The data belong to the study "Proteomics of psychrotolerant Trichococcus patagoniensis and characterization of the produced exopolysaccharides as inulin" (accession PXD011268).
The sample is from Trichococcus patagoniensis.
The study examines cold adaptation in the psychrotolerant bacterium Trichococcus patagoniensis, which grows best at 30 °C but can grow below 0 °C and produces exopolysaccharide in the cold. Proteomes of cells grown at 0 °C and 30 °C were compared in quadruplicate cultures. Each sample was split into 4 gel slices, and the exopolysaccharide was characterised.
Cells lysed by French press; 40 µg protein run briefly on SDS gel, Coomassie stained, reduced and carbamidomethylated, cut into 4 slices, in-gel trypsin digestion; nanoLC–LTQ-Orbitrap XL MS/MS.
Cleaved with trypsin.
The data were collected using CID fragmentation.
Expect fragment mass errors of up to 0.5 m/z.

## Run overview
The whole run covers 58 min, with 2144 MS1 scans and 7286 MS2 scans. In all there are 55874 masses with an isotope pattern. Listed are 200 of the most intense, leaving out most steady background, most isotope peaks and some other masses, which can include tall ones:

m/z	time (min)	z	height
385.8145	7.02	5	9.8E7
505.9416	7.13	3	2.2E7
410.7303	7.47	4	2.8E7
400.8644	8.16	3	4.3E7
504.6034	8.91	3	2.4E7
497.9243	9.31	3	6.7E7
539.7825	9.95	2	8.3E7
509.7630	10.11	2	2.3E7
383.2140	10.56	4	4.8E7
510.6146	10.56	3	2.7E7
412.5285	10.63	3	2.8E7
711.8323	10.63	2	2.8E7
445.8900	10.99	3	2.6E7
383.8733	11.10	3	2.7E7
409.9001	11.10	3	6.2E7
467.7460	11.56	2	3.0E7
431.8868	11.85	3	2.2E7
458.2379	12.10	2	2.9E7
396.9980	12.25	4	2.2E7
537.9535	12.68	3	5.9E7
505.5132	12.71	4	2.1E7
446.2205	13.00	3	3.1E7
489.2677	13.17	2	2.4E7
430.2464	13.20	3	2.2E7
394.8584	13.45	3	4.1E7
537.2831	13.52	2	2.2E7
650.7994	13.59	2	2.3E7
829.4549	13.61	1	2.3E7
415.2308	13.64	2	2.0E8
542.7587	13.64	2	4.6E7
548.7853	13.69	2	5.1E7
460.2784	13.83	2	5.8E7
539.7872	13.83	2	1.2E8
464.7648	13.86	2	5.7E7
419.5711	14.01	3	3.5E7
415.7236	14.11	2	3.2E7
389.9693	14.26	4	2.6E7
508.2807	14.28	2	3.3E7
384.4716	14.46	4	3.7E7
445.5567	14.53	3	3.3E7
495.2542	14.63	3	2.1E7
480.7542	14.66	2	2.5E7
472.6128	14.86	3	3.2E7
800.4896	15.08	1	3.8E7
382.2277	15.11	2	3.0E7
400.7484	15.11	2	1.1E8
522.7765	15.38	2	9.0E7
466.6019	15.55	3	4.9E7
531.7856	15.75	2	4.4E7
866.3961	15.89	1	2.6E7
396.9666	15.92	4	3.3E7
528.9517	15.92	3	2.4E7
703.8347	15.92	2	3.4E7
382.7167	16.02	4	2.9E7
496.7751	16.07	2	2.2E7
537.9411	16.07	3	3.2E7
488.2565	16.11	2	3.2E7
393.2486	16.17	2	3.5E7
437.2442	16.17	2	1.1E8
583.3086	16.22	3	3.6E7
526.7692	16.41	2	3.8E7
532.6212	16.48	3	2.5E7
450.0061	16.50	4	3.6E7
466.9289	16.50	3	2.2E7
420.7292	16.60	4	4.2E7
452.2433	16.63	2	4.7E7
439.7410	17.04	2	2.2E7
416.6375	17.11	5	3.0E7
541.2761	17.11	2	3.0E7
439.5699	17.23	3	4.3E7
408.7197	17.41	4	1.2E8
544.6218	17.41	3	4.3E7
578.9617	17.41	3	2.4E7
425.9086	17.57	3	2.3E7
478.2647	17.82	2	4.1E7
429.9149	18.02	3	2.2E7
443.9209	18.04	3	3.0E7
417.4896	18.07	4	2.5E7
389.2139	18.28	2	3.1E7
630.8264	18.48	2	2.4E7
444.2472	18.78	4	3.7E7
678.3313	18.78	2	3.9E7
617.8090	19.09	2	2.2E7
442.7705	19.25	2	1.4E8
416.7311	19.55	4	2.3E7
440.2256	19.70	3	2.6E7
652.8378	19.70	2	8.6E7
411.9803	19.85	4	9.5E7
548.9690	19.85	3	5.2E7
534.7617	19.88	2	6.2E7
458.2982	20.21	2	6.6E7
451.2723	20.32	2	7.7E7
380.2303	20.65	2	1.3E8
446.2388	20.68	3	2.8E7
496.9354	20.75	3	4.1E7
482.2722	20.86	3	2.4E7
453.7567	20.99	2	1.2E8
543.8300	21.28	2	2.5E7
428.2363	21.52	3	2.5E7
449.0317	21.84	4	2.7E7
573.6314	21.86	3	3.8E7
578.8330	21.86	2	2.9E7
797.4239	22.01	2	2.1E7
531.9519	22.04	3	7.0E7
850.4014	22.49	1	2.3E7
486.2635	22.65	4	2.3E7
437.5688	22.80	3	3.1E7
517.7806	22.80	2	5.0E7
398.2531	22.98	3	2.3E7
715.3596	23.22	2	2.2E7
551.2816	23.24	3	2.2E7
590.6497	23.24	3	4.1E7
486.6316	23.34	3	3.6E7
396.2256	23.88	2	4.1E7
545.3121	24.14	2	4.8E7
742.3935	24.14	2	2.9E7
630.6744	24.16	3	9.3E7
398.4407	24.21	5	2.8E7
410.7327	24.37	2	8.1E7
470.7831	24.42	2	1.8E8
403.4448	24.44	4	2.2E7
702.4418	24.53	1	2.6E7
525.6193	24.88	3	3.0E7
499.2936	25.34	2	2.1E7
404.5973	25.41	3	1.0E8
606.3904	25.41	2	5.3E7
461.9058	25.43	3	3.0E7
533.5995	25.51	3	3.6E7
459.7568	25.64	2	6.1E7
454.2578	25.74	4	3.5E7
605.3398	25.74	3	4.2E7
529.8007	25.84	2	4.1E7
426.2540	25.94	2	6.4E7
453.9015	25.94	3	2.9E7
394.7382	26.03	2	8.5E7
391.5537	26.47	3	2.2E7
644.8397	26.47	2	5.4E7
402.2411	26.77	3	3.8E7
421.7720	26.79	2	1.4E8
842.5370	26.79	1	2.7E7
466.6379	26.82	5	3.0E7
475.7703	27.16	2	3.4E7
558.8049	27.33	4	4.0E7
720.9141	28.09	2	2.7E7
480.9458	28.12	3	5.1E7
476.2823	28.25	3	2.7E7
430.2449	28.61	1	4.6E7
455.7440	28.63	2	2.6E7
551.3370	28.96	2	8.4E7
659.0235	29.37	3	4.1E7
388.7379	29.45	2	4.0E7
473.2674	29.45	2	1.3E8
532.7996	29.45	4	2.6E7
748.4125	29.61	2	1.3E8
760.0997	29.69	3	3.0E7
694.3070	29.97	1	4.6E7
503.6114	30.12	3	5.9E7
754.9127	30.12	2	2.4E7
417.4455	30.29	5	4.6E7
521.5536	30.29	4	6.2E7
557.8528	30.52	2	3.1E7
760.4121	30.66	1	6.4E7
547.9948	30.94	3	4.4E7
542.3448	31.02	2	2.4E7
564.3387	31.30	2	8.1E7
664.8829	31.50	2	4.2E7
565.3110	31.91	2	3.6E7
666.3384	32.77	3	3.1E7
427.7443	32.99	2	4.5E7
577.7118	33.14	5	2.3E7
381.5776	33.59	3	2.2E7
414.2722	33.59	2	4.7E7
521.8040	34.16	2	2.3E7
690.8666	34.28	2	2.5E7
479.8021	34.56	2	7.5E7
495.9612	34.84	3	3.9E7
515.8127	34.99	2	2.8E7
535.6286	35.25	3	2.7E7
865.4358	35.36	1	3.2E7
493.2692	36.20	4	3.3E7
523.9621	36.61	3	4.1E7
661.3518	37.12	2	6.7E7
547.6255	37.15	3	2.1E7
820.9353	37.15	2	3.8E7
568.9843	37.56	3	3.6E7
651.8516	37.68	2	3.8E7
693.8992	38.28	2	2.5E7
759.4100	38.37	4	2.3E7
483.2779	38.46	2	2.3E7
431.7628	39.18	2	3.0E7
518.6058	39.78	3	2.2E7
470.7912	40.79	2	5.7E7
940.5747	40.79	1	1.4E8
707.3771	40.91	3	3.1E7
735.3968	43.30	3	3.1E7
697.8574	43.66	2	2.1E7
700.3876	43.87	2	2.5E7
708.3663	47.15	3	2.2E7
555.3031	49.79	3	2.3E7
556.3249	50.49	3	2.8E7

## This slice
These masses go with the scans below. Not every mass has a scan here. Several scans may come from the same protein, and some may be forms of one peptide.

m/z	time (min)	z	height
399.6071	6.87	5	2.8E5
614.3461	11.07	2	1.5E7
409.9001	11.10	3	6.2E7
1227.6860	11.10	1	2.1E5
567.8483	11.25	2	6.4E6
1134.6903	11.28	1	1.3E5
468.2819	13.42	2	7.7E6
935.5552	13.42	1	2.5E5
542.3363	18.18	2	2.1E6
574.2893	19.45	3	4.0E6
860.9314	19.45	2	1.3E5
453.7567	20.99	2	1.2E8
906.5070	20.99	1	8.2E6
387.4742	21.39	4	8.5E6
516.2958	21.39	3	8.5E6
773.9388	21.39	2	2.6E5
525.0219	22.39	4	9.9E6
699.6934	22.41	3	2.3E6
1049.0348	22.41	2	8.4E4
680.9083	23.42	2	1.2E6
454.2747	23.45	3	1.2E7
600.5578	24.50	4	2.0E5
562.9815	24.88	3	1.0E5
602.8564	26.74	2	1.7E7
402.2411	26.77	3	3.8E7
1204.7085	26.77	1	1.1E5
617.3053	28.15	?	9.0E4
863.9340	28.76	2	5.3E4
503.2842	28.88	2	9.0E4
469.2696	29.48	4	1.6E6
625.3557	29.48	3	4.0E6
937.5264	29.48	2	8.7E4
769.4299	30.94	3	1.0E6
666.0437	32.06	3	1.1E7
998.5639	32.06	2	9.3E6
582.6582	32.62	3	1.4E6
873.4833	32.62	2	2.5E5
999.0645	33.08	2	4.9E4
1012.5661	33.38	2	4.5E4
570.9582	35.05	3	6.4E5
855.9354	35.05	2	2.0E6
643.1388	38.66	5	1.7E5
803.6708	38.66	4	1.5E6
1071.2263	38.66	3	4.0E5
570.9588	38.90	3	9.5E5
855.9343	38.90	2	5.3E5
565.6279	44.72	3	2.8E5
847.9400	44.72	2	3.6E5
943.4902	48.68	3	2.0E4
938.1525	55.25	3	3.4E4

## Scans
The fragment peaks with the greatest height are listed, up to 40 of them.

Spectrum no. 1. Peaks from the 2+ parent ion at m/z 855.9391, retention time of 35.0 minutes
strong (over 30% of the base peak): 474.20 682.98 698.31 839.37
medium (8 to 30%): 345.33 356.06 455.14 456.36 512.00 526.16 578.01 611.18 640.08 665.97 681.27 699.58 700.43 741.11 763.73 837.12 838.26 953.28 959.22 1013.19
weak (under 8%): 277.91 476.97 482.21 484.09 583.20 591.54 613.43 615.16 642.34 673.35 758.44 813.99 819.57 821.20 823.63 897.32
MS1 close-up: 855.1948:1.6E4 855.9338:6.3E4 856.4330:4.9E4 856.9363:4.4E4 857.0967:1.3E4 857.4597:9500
Annotation: y(2)+ 277.91, y(4)+ 482.21, a(5)+ 484.09, b(5)+ 512.00, y(5)+ 611.18, b(6)-NH3+ 642.34, y(6)-NH3+ 681.27, y(6)+ 698.31, b(7)-NH3+ 741.11, b(7)+ 758.44, y(14)++ 763.73, y(8)-NH3+ 837.12, b(8)-H2O+ 839.37, b(9)-NH3+ 897.32, y(9)+ 953.28, b(10)+ 1013.19
Call: ALVNNM(+15.99)VVGVSEGFMK
Estimated confidence: fairly high
From: Large ribosomal subunit protein uL6 (rplF, A0A2T5IP81)

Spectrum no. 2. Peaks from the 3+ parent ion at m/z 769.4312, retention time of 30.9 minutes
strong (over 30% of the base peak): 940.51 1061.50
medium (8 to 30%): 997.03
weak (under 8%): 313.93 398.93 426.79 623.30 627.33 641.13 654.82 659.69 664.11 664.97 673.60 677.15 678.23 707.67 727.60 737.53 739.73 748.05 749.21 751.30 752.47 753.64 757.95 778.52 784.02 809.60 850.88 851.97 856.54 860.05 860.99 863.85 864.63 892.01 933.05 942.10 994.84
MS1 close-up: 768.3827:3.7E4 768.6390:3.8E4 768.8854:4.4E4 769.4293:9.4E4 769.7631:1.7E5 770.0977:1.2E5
Annotation: b(3)+ 313.93, y(20)+++ 664.97, y(14)++ 727.60, b(8)+ 751.30, y(17)++ 856.54, y(18)++ 892.01, y(19)++ 940.51, y(20)++ 997.03, y(21)++ 1061.50
Call: AIEIPAGVTVTQQGNAVT(+27.99)VKGPK
Estimated confidence: very low
Other contenders: AIEIPAGVTVT(+27.99)QQGNAVTVKGPK [very low]
From: Large ribosomal subunit protein uL6 (rplF, A0A2T5IP81), if the peptide is right

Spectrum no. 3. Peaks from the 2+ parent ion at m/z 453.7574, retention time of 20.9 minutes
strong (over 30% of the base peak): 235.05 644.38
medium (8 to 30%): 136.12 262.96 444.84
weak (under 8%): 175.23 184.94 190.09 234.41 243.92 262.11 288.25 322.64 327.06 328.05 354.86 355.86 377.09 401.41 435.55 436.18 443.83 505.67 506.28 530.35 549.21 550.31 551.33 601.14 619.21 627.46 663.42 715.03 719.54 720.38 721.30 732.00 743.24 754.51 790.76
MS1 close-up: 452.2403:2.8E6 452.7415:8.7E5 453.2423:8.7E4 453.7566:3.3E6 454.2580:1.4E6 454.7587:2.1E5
Annotation: y(1)+ 175.23, a(2)+ 235.05, b(2)+ 262.96, y(2)+ 288.25, b(3)+ 377.09, y(3)+ 401.41, parent-H2O++ 444.84, y(4)+ 530.35, b(5)+ 619.21, y(5)+ 644.38
Call: YVNEIIR
Estimated confidence: high
From: Large ribosomal subunit protein uL6 (rplF, A0A2T5IP81)

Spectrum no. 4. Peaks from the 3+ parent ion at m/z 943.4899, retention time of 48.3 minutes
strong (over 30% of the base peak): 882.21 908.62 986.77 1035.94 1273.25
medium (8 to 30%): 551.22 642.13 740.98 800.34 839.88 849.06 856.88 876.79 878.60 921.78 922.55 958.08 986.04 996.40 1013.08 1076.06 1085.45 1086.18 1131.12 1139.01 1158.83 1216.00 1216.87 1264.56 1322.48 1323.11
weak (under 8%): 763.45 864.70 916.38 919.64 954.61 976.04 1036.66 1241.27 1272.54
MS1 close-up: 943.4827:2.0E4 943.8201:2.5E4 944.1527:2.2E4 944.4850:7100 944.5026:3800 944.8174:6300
Annotation: y(5)+ 551.22, y(7)+ 763.45, y(14)++ 800.34, y(8)+ 878.60, y(24)+++ 882.21, y(16)++ 908.62, b(17)++ 919.64, y(17)++ 958.08, b(18)++ 976.04, y(18)++ 986.77, y(19)++ 1035.94, y(20)++ 1085.45, y(22)++ 1216.00, y(23)++ 1273.25, y(24)++ 1323.11
Call: ALVNNM(+15.99)VVGVSEGFM(+15.99)KELDLVGVGYR
Estimated confidence: high
From: Large ribosomal subunit protein uL6 (rplF, A0A2T5IP81)

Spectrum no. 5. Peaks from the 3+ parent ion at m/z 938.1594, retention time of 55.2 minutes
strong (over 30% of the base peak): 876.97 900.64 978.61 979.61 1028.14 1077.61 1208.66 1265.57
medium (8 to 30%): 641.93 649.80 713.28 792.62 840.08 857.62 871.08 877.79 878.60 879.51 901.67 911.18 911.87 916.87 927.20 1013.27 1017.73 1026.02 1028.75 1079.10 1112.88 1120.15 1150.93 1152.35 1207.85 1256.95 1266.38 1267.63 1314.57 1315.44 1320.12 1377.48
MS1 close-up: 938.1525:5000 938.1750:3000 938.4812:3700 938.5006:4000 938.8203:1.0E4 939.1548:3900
Compared with scan 4, this peptide measures about 15.99 Da lighter. Recurring here: scan 4's y(8)+. Shifted by that mass, divided by the ion's charge: that scan's b(17)++ to 911.87, y(14)++ to 792.62, y(16)++ to 900.64, y(18)++ to 978.61, y(19)++ to 1028.14.
Annotation: y(14)++ 792.62, y(24)+++ 876.97, y(8)+ 878.60, y(8)+ iso1 879.51, y(16)++ 900.64, b(17)++ 911.87, y(18)++ 978.61, y(19)++ 1028.14, y(20)++ 1077.61, y(21)++ or b(22)-H2O++ 1150.93, y(23)++ 1265.57, y(24)++ 1314.57, b(25)++ 1320.12
Call: ALVNNM(+15.99)VVGVSEGFMKELDLVGVGYR
Estimated confidence: high
From: Large ribosomal subunit protein uL6 (rplF, A0A2T5IP81)

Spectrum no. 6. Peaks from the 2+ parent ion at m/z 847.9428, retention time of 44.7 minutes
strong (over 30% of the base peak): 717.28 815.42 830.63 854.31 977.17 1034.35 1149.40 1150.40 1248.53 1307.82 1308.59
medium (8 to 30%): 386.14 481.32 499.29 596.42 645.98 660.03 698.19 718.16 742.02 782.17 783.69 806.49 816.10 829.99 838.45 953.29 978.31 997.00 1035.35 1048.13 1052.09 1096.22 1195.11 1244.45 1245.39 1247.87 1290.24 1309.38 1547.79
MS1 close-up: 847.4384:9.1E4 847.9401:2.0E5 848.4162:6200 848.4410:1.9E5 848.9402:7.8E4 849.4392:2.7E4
Annotation: y(6)+ 698.19, y(8)+ 854.31, y(9)+ 953.29
Call: ALVNNMVVGVSEGFMK
Estimated confidence: fairly high
From: Large ribosomal subunit protein uL6 (rplF, A0A2T5IP81)

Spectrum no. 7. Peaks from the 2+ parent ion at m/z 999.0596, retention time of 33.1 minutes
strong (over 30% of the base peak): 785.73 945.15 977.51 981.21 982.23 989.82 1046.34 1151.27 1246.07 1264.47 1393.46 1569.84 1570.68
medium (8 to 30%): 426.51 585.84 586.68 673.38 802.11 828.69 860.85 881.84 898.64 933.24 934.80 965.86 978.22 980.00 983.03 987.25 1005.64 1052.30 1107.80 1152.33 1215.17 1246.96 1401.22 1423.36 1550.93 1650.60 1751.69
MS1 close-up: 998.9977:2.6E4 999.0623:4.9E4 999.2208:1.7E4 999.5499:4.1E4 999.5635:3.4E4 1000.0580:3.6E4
Annotation: y(13)++ 673.38, y(16)++ 785.73, b(10)-H2O+ 933.24, y(9)+ 945.15, parent-H2O++ 989.82, y(10)+ 1046.34, b(11)+ 1052.30, y(16)+ 1570.68, b(17)+ 1650.60, b(18)+ 1751.69
Call: AIEIPAGVTVTQQGN(+0.98)AVTVK
Estimated confidence: very low
Other contenders: AIEIPAGVTVTQ(+0.98)QGNAVTVK [very low]; AIEIPAGVTVTQQ(+0.98)GNAVTVK [very low]
From: Large ribosomal subunit protein uL6 (rplF, A0A2T5IP81), if the peptide is right

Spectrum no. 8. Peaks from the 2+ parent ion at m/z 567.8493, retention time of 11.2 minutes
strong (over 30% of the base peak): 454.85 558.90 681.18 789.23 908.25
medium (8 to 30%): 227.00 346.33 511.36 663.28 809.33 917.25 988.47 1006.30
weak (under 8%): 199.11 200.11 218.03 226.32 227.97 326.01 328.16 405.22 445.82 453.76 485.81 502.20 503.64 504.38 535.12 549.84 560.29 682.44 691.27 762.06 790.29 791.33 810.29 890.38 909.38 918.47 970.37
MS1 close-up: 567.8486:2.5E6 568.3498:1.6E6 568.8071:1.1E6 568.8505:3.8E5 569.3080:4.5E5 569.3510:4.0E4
Annotation: a(2)+ 199.11, y(2)+ 218.03, b(2)+ 227.00, b(3)+ 326.01, y(3)-H2O+ 328.16, y(3)+ 346.33, y(7)++ 405.22, y(8)++ 454.85, y(9)++ or b(5)+ 511.36, parent-H2O++ 558.90, y(6)-H2O+ 663.28, y(6)+ 681.18, b(7)+ 789.23, b(7)+ iso1 790.29, y(7)+ 809.33, y(7)+ iso1 810.29, y(8)-H2O+ 890.38, y(8)+ 908.25, y(8)+ iso1 909.38, b(8)+ 917.25, b(9)-H2O+ 970.37, b(9)+ 988.47
Call: IIVKGYDKAK
Estimated confidence: high
From: Large ribosomal subunit protein uL6 (rplF, A0A2T5IP81)

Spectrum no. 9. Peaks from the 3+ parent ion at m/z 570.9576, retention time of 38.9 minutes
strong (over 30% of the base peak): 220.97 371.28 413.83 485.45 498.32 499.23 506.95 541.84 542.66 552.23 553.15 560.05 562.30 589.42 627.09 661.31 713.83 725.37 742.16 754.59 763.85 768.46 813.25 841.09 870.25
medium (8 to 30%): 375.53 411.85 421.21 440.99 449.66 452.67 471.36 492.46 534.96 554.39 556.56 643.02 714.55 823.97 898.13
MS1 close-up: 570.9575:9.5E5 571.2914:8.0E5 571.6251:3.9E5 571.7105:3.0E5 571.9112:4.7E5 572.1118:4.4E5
Annotation: b(8)++ 421.21, y(3)+ 440.99, b(9)++ 449.66, y(9)++ 485.45, b(10)++ 499.23, y(10)++ 534.96, b(11)++ 542.66, y(5)+ 627.09, b(6)+ 643.02, y(13)++ 714.55, b(7)+ 742.16, y(14)++ 763.85, y(7)+ 813.25, y(8)+ 870.25, b(9)+ 898.13
Call: ALVNNMVVGVSEGFM(+15.99)K
Estimated confidence: high
From: Large ribosomal subunit protein uL6 (rplF, A0A2T5IP81)

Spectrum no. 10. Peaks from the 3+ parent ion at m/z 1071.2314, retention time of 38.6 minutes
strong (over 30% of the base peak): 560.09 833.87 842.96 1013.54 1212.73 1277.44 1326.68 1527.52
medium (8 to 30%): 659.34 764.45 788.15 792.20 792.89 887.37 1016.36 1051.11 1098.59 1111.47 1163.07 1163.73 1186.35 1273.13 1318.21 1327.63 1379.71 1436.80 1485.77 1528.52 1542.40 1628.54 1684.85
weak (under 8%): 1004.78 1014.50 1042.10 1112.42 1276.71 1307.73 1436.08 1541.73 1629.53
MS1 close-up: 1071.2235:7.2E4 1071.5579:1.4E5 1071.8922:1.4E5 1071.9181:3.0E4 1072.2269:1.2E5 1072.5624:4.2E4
Annotation: y(5)+ 560.09, y(6)+ 659.34, y(14)++ 764.45, y(7)+ 788.15, b(14)++ 792.20, b(15)-H2O++ 833.87, b(15)++ 842.96, y(8)+ or b(8)+ 887.37, b(18)++ 1013.54, y(9)+ 1016.36, y(19)++ 1051.11, b(20)++ 1098.59, b(10)+ 1111.47, y(21)++ or b(21)++ 1163.07, y(11)+ 1186.35, b(22)++ 1212.73, y(23)++ 1273.13, b(23)++ 1277.44, b(12)+ 1307.73, b(24)++ 1326.68, y(25)++ 1379.71, y(26)++ 1436.08, y(27)++ 1485.77, y(14)+ 1527.52, y(14)+ iso1 1528.52, y(28)++ 1542.40, y(15)+ 1628.54, y(15)+ iso1 1629.53, b(15)+ 1684.85
Call: KLVLNVGYSHPVEFTPEDGIEVEVPTNTK
Estimated confidence: high
From: Large ribosomal subunit protein uL6 (rplF, A0A2T5IP81)

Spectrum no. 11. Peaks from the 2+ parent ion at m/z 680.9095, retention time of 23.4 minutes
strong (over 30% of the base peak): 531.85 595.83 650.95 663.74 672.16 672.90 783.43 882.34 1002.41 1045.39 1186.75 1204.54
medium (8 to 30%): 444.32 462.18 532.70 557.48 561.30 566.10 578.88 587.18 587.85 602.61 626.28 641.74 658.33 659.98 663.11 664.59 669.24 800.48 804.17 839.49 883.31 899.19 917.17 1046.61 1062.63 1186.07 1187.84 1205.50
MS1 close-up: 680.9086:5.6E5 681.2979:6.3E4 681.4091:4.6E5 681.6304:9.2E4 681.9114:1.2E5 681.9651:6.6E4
Annotation: y(3)+ 444.32, b(4)+ 462.18, y(8)++ 531.85, y(4)+ 557.48, b(5)+ 561.30, y(9)++ 595.83, b(6)-NH3+ 658.33, parent-H2O++ 672.16, y(6)+ 800.48, y(8)+ 1062.63, b(10)+ 1186.75, b(10)+ iso1 1187.84
Call: GIKYVNEIIRR
Estimated confidence: high
From: Large ribosomal subunit protein uL6 (rplF, A0A2T5IP81)

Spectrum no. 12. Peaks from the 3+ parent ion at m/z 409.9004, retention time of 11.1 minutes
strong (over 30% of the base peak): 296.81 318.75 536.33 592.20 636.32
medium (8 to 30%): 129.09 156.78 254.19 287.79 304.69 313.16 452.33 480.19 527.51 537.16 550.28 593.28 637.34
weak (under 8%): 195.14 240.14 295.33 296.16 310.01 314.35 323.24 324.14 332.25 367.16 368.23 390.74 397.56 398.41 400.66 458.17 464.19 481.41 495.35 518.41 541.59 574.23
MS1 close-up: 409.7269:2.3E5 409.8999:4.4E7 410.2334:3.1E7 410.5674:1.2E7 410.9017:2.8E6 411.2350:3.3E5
Annotation: a(2)+ or y(1)-H2O+ 129.09, b(5)++ 254.19, b(3)-NH3+ 296.16, y(5)++ 296.81, b(3)+ 313.16, b(6)++ 318.75, y(3)+ 332.25, b(7)++ 367.16, y(8)++ 458.17, y(4)+ 495.35, y(9)-H2O++ 527.51, y(9)++ 536.33, b(10)++ 541.59, y(5)+ 592.20, y(5)+ iso1 593.28, b(6)+ 636.32, b(6)+ iso1 637.34
Call: GVRPPEPYKGK
Estimated confidence: high
From: Large ribosomal subunit protein uL6 (rplF, A0A2T5IP81)

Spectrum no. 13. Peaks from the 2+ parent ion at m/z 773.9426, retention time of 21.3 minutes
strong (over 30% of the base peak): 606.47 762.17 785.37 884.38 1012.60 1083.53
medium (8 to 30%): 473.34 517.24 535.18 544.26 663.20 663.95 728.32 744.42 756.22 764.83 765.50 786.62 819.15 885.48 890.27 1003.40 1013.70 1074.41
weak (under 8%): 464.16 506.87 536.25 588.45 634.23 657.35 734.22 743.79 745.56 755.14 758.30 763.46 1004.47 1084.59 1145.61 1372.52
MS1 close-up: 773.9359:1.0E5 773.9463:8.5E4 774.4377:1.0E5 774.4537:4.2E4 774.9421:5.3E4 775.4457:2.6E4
Annotation: b(4)+ 464.16, y(4)+ 473.34, y(10)++ 506.87, b(5)-H2O+ 517.24, b(5)+ 535.18, b(5)+ iso1 536.25, y(5)+ 544.26, y(12)++ 606.47, y(6)+ 657.35, b(6)+ 663.20, y(13)++ 663.95, y(7)+ 728.32, a(7)+ 734.22, b(7)-H2O+ 744.42, b(7)-H2O+ iso1 745.56, b(7)+ 762.17, parent-H2O++ 764.83, y(8)+ 785.37, b(8)+ 819.15, y(9)+ 884.38, y(9)+ iso1 885.48, b(9)+ 890.27, b(10)+ 1003.40, b(10)+ iso1 1004.47, y(10)+ 1012.60, y(10)+ iso1 1013.70, b(11)+ 1074.41, y(11)+ 1083.53, y(11)+ iso1 1084.59, b(12)+ 1145.61, b(14)+ 1372.52
Call: GYDKAKVGALAANIR
Estimated confidence: high
From: Large ribosomal subunit protein uL6 (rplF, A0A2T5IP81)

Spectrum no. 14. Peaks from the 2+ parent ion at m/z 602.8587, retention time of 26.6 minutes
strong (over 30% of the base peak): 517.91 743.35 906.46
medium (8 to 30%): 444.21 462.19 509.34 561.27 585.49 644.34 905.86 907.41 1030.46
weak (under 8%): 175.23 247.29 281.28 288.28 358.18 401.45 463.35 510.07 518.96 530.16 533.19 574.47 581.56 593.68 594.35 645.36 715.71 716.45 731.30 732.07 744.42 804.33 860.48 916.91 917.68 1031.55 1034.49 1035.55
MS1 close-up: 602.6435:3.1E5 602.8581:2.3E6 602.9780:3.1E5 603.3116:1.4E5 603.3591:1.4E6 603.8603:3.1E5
Against scan 11, the neutral mass is about 156.10 Da lighter. Recurring here: that scan's b(4)+ and b(5)+. Moved by the same mass, divided by the ion's charge: scan 11's b(10)+ to 1030.46 (b(9)+ here), y(3)+ to 288.28 (y(2)+ here), y(6)+ to 644.34 (y(5)+ here), y(8)+ to 906.46 (y(7)+ here), y(9)++ to 517.91 (y(8)++ here).
Annotation: y(2)+ 288.28, b(4)-H2O+ 444.21, b(4)+ 462.19, b(4)+ iso1 463.35, y(8)++ 517.91, y(4)+ 530.16, a(5)+ 533.19, b(5)+ 561.27, y(9)++ 574.47, y(5)+ 644.34, y(5)+ iso1 645.36, y(6)+ 743.35, y(6)+ iso1 744.42, b(7)+ 804.33, y(7)+ 906.46, y(7)+ iso1 907.41, b(9)+ 1030.46, b(9)+ iso1 1031.55, y(8)+ 1034.49, y(8)+ iso1 1035.55
Call: GIKYVNEIIR
Estimated confidence: high
From: Large ribosomal subunit protein uL6 (rplF, A0A2T5IP81)

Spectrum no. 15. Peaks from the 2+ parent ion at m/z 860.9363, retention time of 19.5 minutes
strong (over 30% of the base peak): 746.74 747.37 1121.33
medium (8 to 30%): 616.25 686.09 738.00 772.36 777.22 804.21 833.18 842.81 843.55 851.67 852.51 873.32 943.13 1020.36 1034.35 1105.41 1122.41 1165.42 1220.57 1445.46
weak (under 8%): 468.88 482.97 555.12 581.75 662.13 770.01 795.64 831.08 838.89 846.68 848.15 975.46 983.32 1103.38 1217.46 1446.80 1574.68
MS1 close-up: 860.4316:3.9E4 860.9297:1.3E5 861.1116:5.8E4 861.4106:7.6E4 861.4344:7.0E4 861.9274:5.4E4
Annotation: b(5)-H2O+ 482.97, y(5)+ 616.25, y(13)-H2O++ 738.00, y(13)++ 746.74, y(6)+ 772.36, y(14)++ 804.21, b(8)-NH3+ 831.08, b(8)+ 848.15, parent-H2O++ 851.67, y(7)+ 873.32, y(8)+ 1020.36, y(9)-H2O+ 1103.38, b(10)+ 1105.41, y(9)+ 1121.33, y(9)+ iso1 1122.41, y(10)+ 1220.57, b(13)+ 1445.46, b(14)+ 1574.68
Call: IDGNTVTFTRPNEEK
Estimated confidence: high
From: Large ribosomal subunit protein uL6 (rplF, A0A2T5IP81)

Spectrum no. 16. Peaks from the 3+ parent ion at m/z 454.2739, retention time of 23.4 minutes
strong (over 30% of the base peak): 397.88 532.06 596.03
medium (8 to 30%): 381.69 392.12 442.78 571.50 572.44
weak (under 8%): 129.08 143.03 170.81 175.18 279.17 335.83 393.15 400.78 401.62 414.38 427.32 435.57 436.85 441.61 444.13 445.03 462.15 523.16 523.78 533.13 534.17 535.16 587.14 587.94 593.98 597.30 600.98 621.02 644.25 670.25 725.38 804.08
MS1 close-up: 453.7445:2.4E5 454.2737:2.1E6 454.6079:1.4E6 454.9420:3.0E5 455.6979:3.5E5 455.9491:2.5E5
Same neutral mass as scan 11, in a different charge state and at about the same time. Recurring here: scan 11's b(4)+, y(8)++ and y(9)++.
Annotation: a(2)+ 143.03, b(2)+ 170.81, y(4)++ 279.17, y(9)+++ 397.88, y(6)++ 400.78, b(4)+ 462.15, y(8)++ 532.06, b(10)++ 593.98, y(9)++ 596.03, b(7)+ 804.08
Call: GIKYVNEIIRR
Estimated confidence: high
From: Large ribosomal subunit protein uL6 (rplF, A0A2T5IP81)

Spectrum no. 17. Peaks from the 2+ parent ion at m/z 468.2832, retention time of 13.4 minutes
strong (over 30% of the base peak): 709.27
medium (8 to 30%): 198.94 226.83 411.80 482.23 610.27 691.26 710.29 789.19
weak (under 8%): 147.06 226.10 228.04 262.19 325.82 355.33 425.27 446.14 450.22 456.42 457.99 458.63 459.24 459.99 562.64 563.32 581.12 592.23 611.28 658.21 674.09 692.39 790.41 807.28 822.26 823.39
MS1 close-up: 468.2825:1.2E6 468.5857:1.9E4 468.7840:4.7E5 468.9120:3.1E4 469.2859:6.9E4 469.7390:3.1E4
Compared with scan 8, the neutral mass is about 199.13 Da lighter. Shared peaks include that scan's b(2)+ and b(7)+. Shifted by that mass, divided by the ion's charge: that scan's y(3)+ to 147.06 (y(1)+ here), y(6)+ to 482.23 (y(4)+ here), y(7)+ to 610.27 (y(5)+ here), y(8)+ to 709.27 (y(6)+ here), y(8)++ to 355.33 (y(6)++ here).
Annotation: y(1)+ 147.06, a(2)+ 198.94, b(2)+ 226.83, y(6)++ 355.33, y(7)++ 411.80, parent-H2O++ 459.24, y(4)+ 482.23, y(5)-H2O+ 592.23, y(5)+ 610.27, y(5)+ iso1 611.28, y(6)-H2O+ 691.26, y(6)-H2O+ iso1 692.39, y(6)+ 709.27, y(6)+ iso1 710.29, b(7)+ 789.19, y(7)+ 822.26, y(7)+ iso1 823.39
Call: IIVKGYDK
Estimated confidence: high
From: Large ribosomal subunit protein uL6 (rplF, A0A2T5IP81)

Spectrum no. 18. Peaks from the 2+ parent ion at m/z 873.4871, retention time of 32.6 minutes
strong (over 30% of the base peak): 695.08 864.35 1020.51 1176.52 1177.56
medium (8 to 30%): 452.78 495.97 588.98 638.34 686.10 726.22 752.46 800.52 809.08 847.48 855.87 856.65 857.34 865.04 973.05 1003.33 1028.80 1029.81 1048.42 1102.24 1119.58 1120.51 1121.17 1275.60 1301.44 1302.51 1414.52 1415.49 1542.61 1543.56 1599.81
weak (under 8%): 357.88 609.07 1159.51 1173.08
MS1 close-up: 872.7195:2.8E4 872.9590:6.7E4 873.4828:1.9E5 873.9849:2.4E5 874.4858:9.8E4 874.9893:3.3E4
Annotation: b(3)+ 357.88, y(11)++ 588.98, b(6)-H2O+ 609.07, y(12)++ 638.34, y(13)++ 695.08, b(7)+ 726.22, y(14)++ 752.46, y(7)+ or b(15)++ 800.52, y(15)++ 809.08, parent-H2O++ 864.35, y(9)-NH3+ 1003.33, y(9)+ 1020.51, y(10)+ 1119.58, y(11)-NH3+ 1159.51, y(11)+ 1176.52, y(11)+ iso1 1177.56, y(12)+ 1275.60, b(12)+ 1301.44, b(12)+ iso1 1302.51, b(13)+ 1414.52, b(13)+ iso1 1415.49, b(14)+ 1542.61, b(14)+ iso1 1543.56, b(15)+ 1599.81
Call: ELDLVGVGYRAQLQGK
Estimated confidence: high
From: Large ribosomal subunit protein uL6 (rplF, A0A2T5IP81)

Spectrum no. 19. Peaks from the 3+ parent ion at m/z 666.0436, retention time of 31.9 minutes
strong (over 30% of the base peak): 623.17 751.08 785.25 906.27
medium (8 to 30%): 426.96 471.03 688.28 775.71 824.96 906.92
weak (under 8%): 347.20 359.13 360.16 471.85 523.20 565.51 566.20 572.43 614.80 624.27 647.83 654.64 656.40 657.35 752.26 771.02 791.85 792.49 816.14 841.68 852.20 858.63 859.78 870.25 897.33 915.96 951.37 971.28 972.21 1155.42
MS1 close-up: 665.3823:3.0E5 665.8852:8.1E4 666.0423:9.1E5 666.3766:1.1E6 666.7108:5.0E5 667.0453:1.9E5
Annotation: b(4)+ 426.96, y(10)++ 523.20, y(12)++ 623.17, b(13)++ 654.64, y(7)+ 688.28, b(8)+ 751.08, b(8)+ iso1 752.26, b(16)++ 775.71, y(16)++ 785.25, b(17)++ 824.96, y(17)++ 841.68, b(9)+ 852.20, y(18)++ 906.27, b(10)+ 951.37
Call: AIEIPAGVTVTQQGNAVTVK
Estimated confidence: fairly high
From: Large ribosomal subunit protein uL6 (rplF, A0A2T5IP81)

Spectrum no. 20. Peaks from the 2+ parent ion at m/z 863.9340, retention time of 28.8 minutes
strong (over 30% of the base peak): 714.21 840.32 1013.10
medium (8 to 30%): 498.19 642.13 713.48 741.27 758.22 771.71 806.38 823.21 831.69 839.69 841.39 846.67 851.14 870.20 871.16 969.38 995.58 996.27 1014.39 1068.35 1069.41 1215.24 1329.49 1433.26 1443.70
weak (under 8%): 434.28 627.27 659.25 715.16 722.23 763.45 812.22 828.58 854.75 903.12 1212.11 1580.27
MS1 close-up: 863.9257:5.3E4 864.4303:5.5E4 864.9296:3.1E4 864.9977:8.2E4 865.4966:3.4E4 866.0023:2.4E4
Relative to scan 1, this peptide measures about 15.99 Da heavier. The peaks in common include that scan's b(7)+ and b(10)+. Shifted by that mass, divided by the ion's charge: that scan's y(4)+ to 498.19, y(5)+ to 627.27, y(6)+ to 714.21, y(9)+ to 969.38, y(14)++ to 771.71.
Annotation: y(4)+ 498.19, y(5)+ 627.27, b(6)-NH3+ 642.13, b(6)+ 659.25, y(13)-H2O++ 713.48, y(6)+ 714.21, y(6)+ iso1 715.16, y(13)++ 722.23, b(7)-NH3+ 741.27, b(7)+ 758.22, y(14)++ 771.71, y(15)++ 828.58, b(8)-NH3+ 840.32, b(8)-NH3+ iso1 841.39, parent-H2O++ 854.75, y(8)+ 870.20, y(8)+ iso1 871.16, y(9)+ 969.38, b(10)-H2O+ 995.58, b(10)-NH3+ 996.27, b(10)+ 1013.10, y(10)+ 1068.35, y(10)+ iso1 1069.41, y(11)+ 1215.24, y(12)+ 1329.49, y(13)+ 1443.70
Call: ALVNNM(+15.99)VVGVSEGFM(+15.99)K
Estimated confidence: high
From: Large ribosomal subunit protein uL6 (rplF, A0A2T5IP81)

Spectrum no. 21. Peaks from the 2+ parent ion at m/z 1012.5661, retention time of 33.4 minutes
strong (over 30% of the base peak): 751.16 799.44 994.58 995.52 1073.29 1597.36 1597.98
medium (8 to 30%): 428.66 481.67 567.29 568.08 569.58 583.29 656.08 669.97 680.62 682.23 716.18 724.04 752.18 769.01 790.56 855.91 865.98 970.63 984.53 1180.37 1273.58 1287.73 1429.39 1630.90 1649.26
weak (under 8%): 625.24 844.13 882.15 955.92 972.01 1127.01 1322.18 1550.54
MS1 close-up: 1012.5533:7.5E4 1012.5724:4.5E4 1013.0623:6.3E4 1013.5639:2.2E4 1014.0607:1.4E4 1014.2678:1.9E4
Annotation: a(6)+ 567.29, y(7)+ 716.18, b(8)+ 751.16, b(8)+ iso1 752.18, y(16)++ 799.44, y(8)+ 844.13, y(17)++ 855.91, y(10)+ 1073.29, b(12)+ 1180.37, y(12)+ 1273.58, y(14)+ 1429.39, b(16)+ 1550.54, y(16)+ 1597.36
Call: AIEIPAGVTVTQQGNAVT(+27.99)VK
Estimated confidence: very low
From: Large ribosomal subunit protein uL6 (rplF, A0A2T5IP81), if the peptide is right

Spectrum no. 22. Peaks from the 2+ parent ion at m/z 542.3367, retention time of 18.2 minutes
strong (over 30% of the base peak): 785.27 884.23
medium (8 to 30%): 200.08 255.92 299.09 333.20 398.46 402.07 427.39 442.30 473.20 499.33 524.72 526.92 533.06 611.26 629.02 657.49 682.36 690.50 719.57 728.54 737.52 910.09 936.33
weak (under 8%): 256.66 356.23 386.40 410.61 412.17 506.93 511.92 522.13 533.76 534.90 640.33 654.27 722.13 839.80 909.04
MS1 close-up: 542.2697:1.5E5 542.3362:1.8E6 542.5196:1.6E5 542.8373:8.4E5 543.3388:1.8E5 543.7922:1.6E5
Relative to scan 13, the neutral mass is about 463.21 Da lighter. Recurring here: that scan's y(4)+, y(6)+, y(7)+, y(8)+, y(9)+ and y(10)++. Moved by the same mass: that scan's b(6)+ to 200.08 (b(2)+ here), b(7)+ to 299.09 (b(3)+ here), b(8)+ to 356.23 (b(4)+ here), b(9)+ to 427.39 (b(5)+ here), b(11)+ to 611.26 (b(7)+ here).
Annotation: b(2)+ 200.08, b(3)+ 299.09, b(4)+ 356.23, y(3)+ 402.07, b(5)+ 427.39, y(4)+ 473.20, y(10)++ 506.93, b(6)-H2O+ 522.13, parent-H2O++ 533.06, b(7)+ 611.26, y(6)-NH3+ 640.33, a(8)+ 654.27, y(6)+ 657.49, b(8)+ 682.36, y(7)+ 728.54, y(8)+ 785.27, y(9)+ 884.23
Call: AKVGALAANIR
Estimated confidence: high
From: Large ribosomal subunit protein uL6 (rplF, A0A2T5IP81)

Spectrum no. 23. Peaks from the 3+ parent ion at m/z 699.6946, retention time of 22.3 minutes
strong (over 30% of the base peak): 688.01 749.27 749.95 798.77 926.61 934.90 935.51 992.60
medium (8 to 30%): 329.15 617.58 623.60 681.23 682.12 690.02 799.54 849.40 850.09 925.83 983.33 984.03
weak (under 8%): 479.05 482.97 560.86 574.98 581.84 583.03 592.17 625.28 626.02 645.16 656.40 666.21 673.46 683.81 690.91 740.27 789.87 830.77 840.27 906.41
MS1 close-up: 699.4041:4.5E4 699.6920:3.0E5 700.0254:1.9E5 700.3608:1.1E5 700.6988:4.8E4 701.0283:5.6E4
Annotation: y(9)++ 574.98, b(16)+++ 617.58, y(10)++ 625.28, y(11)-H2O++ 690.02, y(12)++ 749.27, y(13)-H2O++ 789.87, y(13)++ 798.77, y(14)++ 849.40, y(15)++ 906.41, b(16)++ or y(16)-H2O++ 925.83, y(16)++ 934.90, y(8)+ or y(17)++ 992.60
Call: IDGNTVTFTRPNEEKFTK
Estimated confidence: high
From: Large ribosomal subunit protein uL6 (rplF, A0A2T5IP81)

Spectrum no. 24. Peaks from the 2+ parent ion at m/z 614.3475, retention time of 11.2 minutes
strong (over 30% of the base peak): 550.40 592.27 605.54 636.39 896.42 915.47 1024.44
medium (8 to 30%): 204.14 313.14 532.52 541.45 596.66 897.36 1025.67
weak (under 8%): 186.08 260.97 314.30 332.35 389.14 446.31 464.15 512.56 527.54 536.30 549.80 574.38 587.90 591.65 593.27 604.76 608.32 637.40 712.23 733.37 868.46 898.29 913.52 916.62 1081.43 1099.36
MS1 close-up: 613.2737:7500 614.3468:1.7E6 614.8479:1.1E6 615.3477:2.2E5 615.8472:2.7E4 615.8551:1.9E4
Same neutral mass as scan 12, at another charge and at about the same time. Recurring here: that scan's b(3)+, b(6)+, b(10)++, y(3)+, y(5)+ and y(9)++.
Annotation: y(2)-H2O+ 186.08, y(2)+ 204.14, b(3)+ 313.14, y(3)+ 332.35, y(9)++ 536.30, b(10)++ 541.45, y(5)-H2O+ 574.38, y(5)+ 592.27, y(5)+ iso1 593.27, parent-H2O++ 605.54, a(6)+ 608.32, b(6)+ 636.39, b(6)+ iso1 637.40, b(7)+ 733.37, a(8)+ 868.46, b(8)+ 896.42, b(8)+ iso1 897.36, y(8)+ 915.47, y(8)+ iso1 916.62, b(9)+ 1024.44, b(10)+ 1081.43
Call: GVRPPEPYKGK
Estimated confidence: high
From: Large ribosomal subunit protein uL6 (rplF, A0A2T5IP81)

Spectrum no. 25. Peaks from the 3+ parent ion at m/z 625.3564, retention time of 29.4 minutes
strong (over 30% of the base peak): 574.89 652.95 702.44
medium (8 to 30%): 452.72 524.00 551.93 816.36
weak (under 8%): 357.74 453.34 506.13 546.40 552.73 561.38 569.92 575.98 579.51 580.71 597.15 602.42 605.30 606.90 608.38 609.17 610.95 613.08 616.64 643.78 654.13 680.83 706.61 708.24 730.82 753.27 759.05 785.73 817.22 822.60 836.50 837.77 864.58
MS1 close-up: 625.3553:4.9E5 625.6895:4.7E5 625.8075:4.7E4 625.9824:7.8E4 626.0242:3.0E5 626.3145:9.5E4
Against scan 18, this peptide measures about 128.09 Da heavier. Shifted by that mass, divided by the ion's charge: scan 18's y(11)++ to 652.95 (y(12)++ here), y(12)++ to 702.44 (y(13)++ here), y(13)++ to 759.05 (y(14)++ here), y(14)++ to 816.36 (y(15)++ here).
Annotation: y(9)++ 546.40, b(10)++ 551.93, y(10)++ 574.89, y(12)++ 652.95, y(13)++ 702.44, y(14)++ 759.05, y(15)++ 816.36
Call: ELDLVGVGYRAQLQGKK
Estimated confidence: high
From: Large ribosomal subunit protein uL6 (rplF, A0A2T5IP81)

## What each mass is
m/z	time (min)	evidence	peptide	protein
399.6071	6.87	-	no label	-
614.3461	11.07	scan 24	GVRPPEPYKGK	rplF
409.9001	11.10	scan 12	GVRPPEPYKGK	rplF
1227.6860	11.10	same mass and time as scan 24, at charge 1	GVRPPEPYKGK	rplF
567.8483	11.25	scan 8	IIVKGYDKAK	rplF
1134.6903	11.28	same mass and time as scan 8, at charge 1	IIVKGYDKAK	rplF
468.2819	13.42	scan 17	IIVKGYDK	rplF
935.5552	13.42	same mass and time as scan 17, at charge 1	IIVKGYDK	rplF
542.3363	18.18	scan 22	AKVGALAANIR	rplF
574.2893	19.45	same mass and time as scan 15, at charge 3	IDGNTVTFTRPNEEK	rplF
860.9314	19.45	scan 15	IDGNTVTFTRPNEEK	rplF
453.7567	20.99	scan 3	YVNEIIR	rplF
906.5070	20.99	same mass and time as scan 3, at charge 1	YVNEIIR	rplF
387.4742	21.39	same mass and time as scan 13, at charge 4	GYDKAKVGALAANIR	rplF
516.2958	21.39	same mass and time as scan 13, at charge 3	GYDKAKVGALAANIR	rplF
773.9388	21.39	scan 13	GYDKAKVGALAANIR	rplF
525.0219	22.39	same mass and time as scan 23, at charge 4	IDGNTVTFTRPNEEKFTK	rplF
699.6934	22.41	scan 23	IDGNTVTFTRPNEEKFTK	rplF
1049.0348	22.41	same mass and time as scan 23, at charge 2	IDGNTVTFTRPNEEKFTK	rplF
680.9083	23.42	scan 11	GIKYVNEIIRR	rplF
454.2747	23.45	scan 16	GIKYVNEIIRR	rplF
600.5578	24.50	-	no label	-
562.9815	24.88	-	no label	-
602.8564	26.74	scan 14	GIKYVNEIIR	rplF
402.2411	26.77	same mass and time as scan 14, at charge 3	GIKYVNEIIR	rplF
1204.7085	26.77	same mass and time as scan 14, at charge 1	GIKYVNEIIR	rplF
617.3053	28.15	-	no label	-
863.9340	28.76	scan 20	ALVNNM(+15.99)VVGVSEGFM(+15.99)K	rplF
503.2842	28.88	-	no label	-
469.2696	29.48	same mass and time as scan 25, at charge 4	ELDLVGVGYRAQLQGKK	rplF
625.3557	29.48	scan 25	ELDLVGVGYRAQLQGKK	rplF
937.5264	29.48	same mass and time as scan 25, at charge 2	ELDLVGVGYRAQLQGKK	rplF
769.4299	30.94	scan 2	AIEIPAGVTVTQQGNAVT(+27.99)VKGPK (only a guess)	rplF, if the peptide is right
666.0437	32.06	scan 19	AIEIPAGVTVTQQGNAVTVK	rplF
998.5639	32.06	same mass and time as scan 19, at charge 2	AIEIPAGVTVTQQGNAVTVK	rplF
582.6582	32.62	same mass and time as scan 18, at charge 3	ELDLVGVGYRAQLQGK	rplF
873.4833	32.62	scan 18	ELDLVGVGYRAQLQGK	rplF
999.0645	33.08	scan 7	AIEIPAGVTVTQQGN(+0.98)AVTVK (only a guess)	rplF, if the peptide is right
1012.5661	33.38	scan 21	AIEIPAGVTVTQQGNAVT(+27.99)VK (only a guess)	rplF, if the peptide is right
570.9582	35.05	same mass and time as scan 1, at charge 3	ALVNNM(+15.99)VVGVSEGFMK	rplF
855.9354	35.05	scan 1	ALVNNM(+15.99)VVGVSEGFMK	rplF
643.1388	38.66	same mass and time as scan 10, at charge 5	KLVLNVGYSHPVEFTPEDGIEVEVPTNTK	rplF
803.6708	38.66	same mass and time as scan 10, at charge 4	KLVLNVGYSHPVEFTPEDGIEVEVPTNTK	rplF
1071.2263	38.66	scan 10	KLVLNVGYSHPVEFTPEDGIEVEVPTNTK	rplF
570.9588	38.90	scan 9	ALVNNMVVGVSEGFM(+15.99)K	rplF
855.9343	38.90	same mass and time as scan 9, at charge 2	ALVNNMVVGVSEGFM(+15.99)K	rplF
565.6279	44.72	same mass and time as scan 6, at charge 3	ALVNNMVVGVSEGFMK	rplF
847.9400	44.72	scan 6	ALVNNMVVGVSEGFMK	rplF
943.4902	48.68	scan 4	ALVNNM(+15.99)VVGVSEGFM(+15.99)KELDLVGVGYR	rplF
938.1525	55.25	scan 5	ALVNNM(+15.99)VVGVSEGFMKELDLVGVGYR	rplF

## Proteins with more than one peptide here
- Scans 1, 3, 4, 5, 6, 8, 9, 10, 11, 12, 13, 14, 15, 16, 17, 18, 19, 20, 22, 23, 24 and 25: 16 peptides of Large ribosomal subunit protein uL6 (rplF, A0A2T5IP81). These scans cover residues 8-27, 45-62 and 70-171 of its 178 residues. Scans 2, 7 and 21 may belong here too.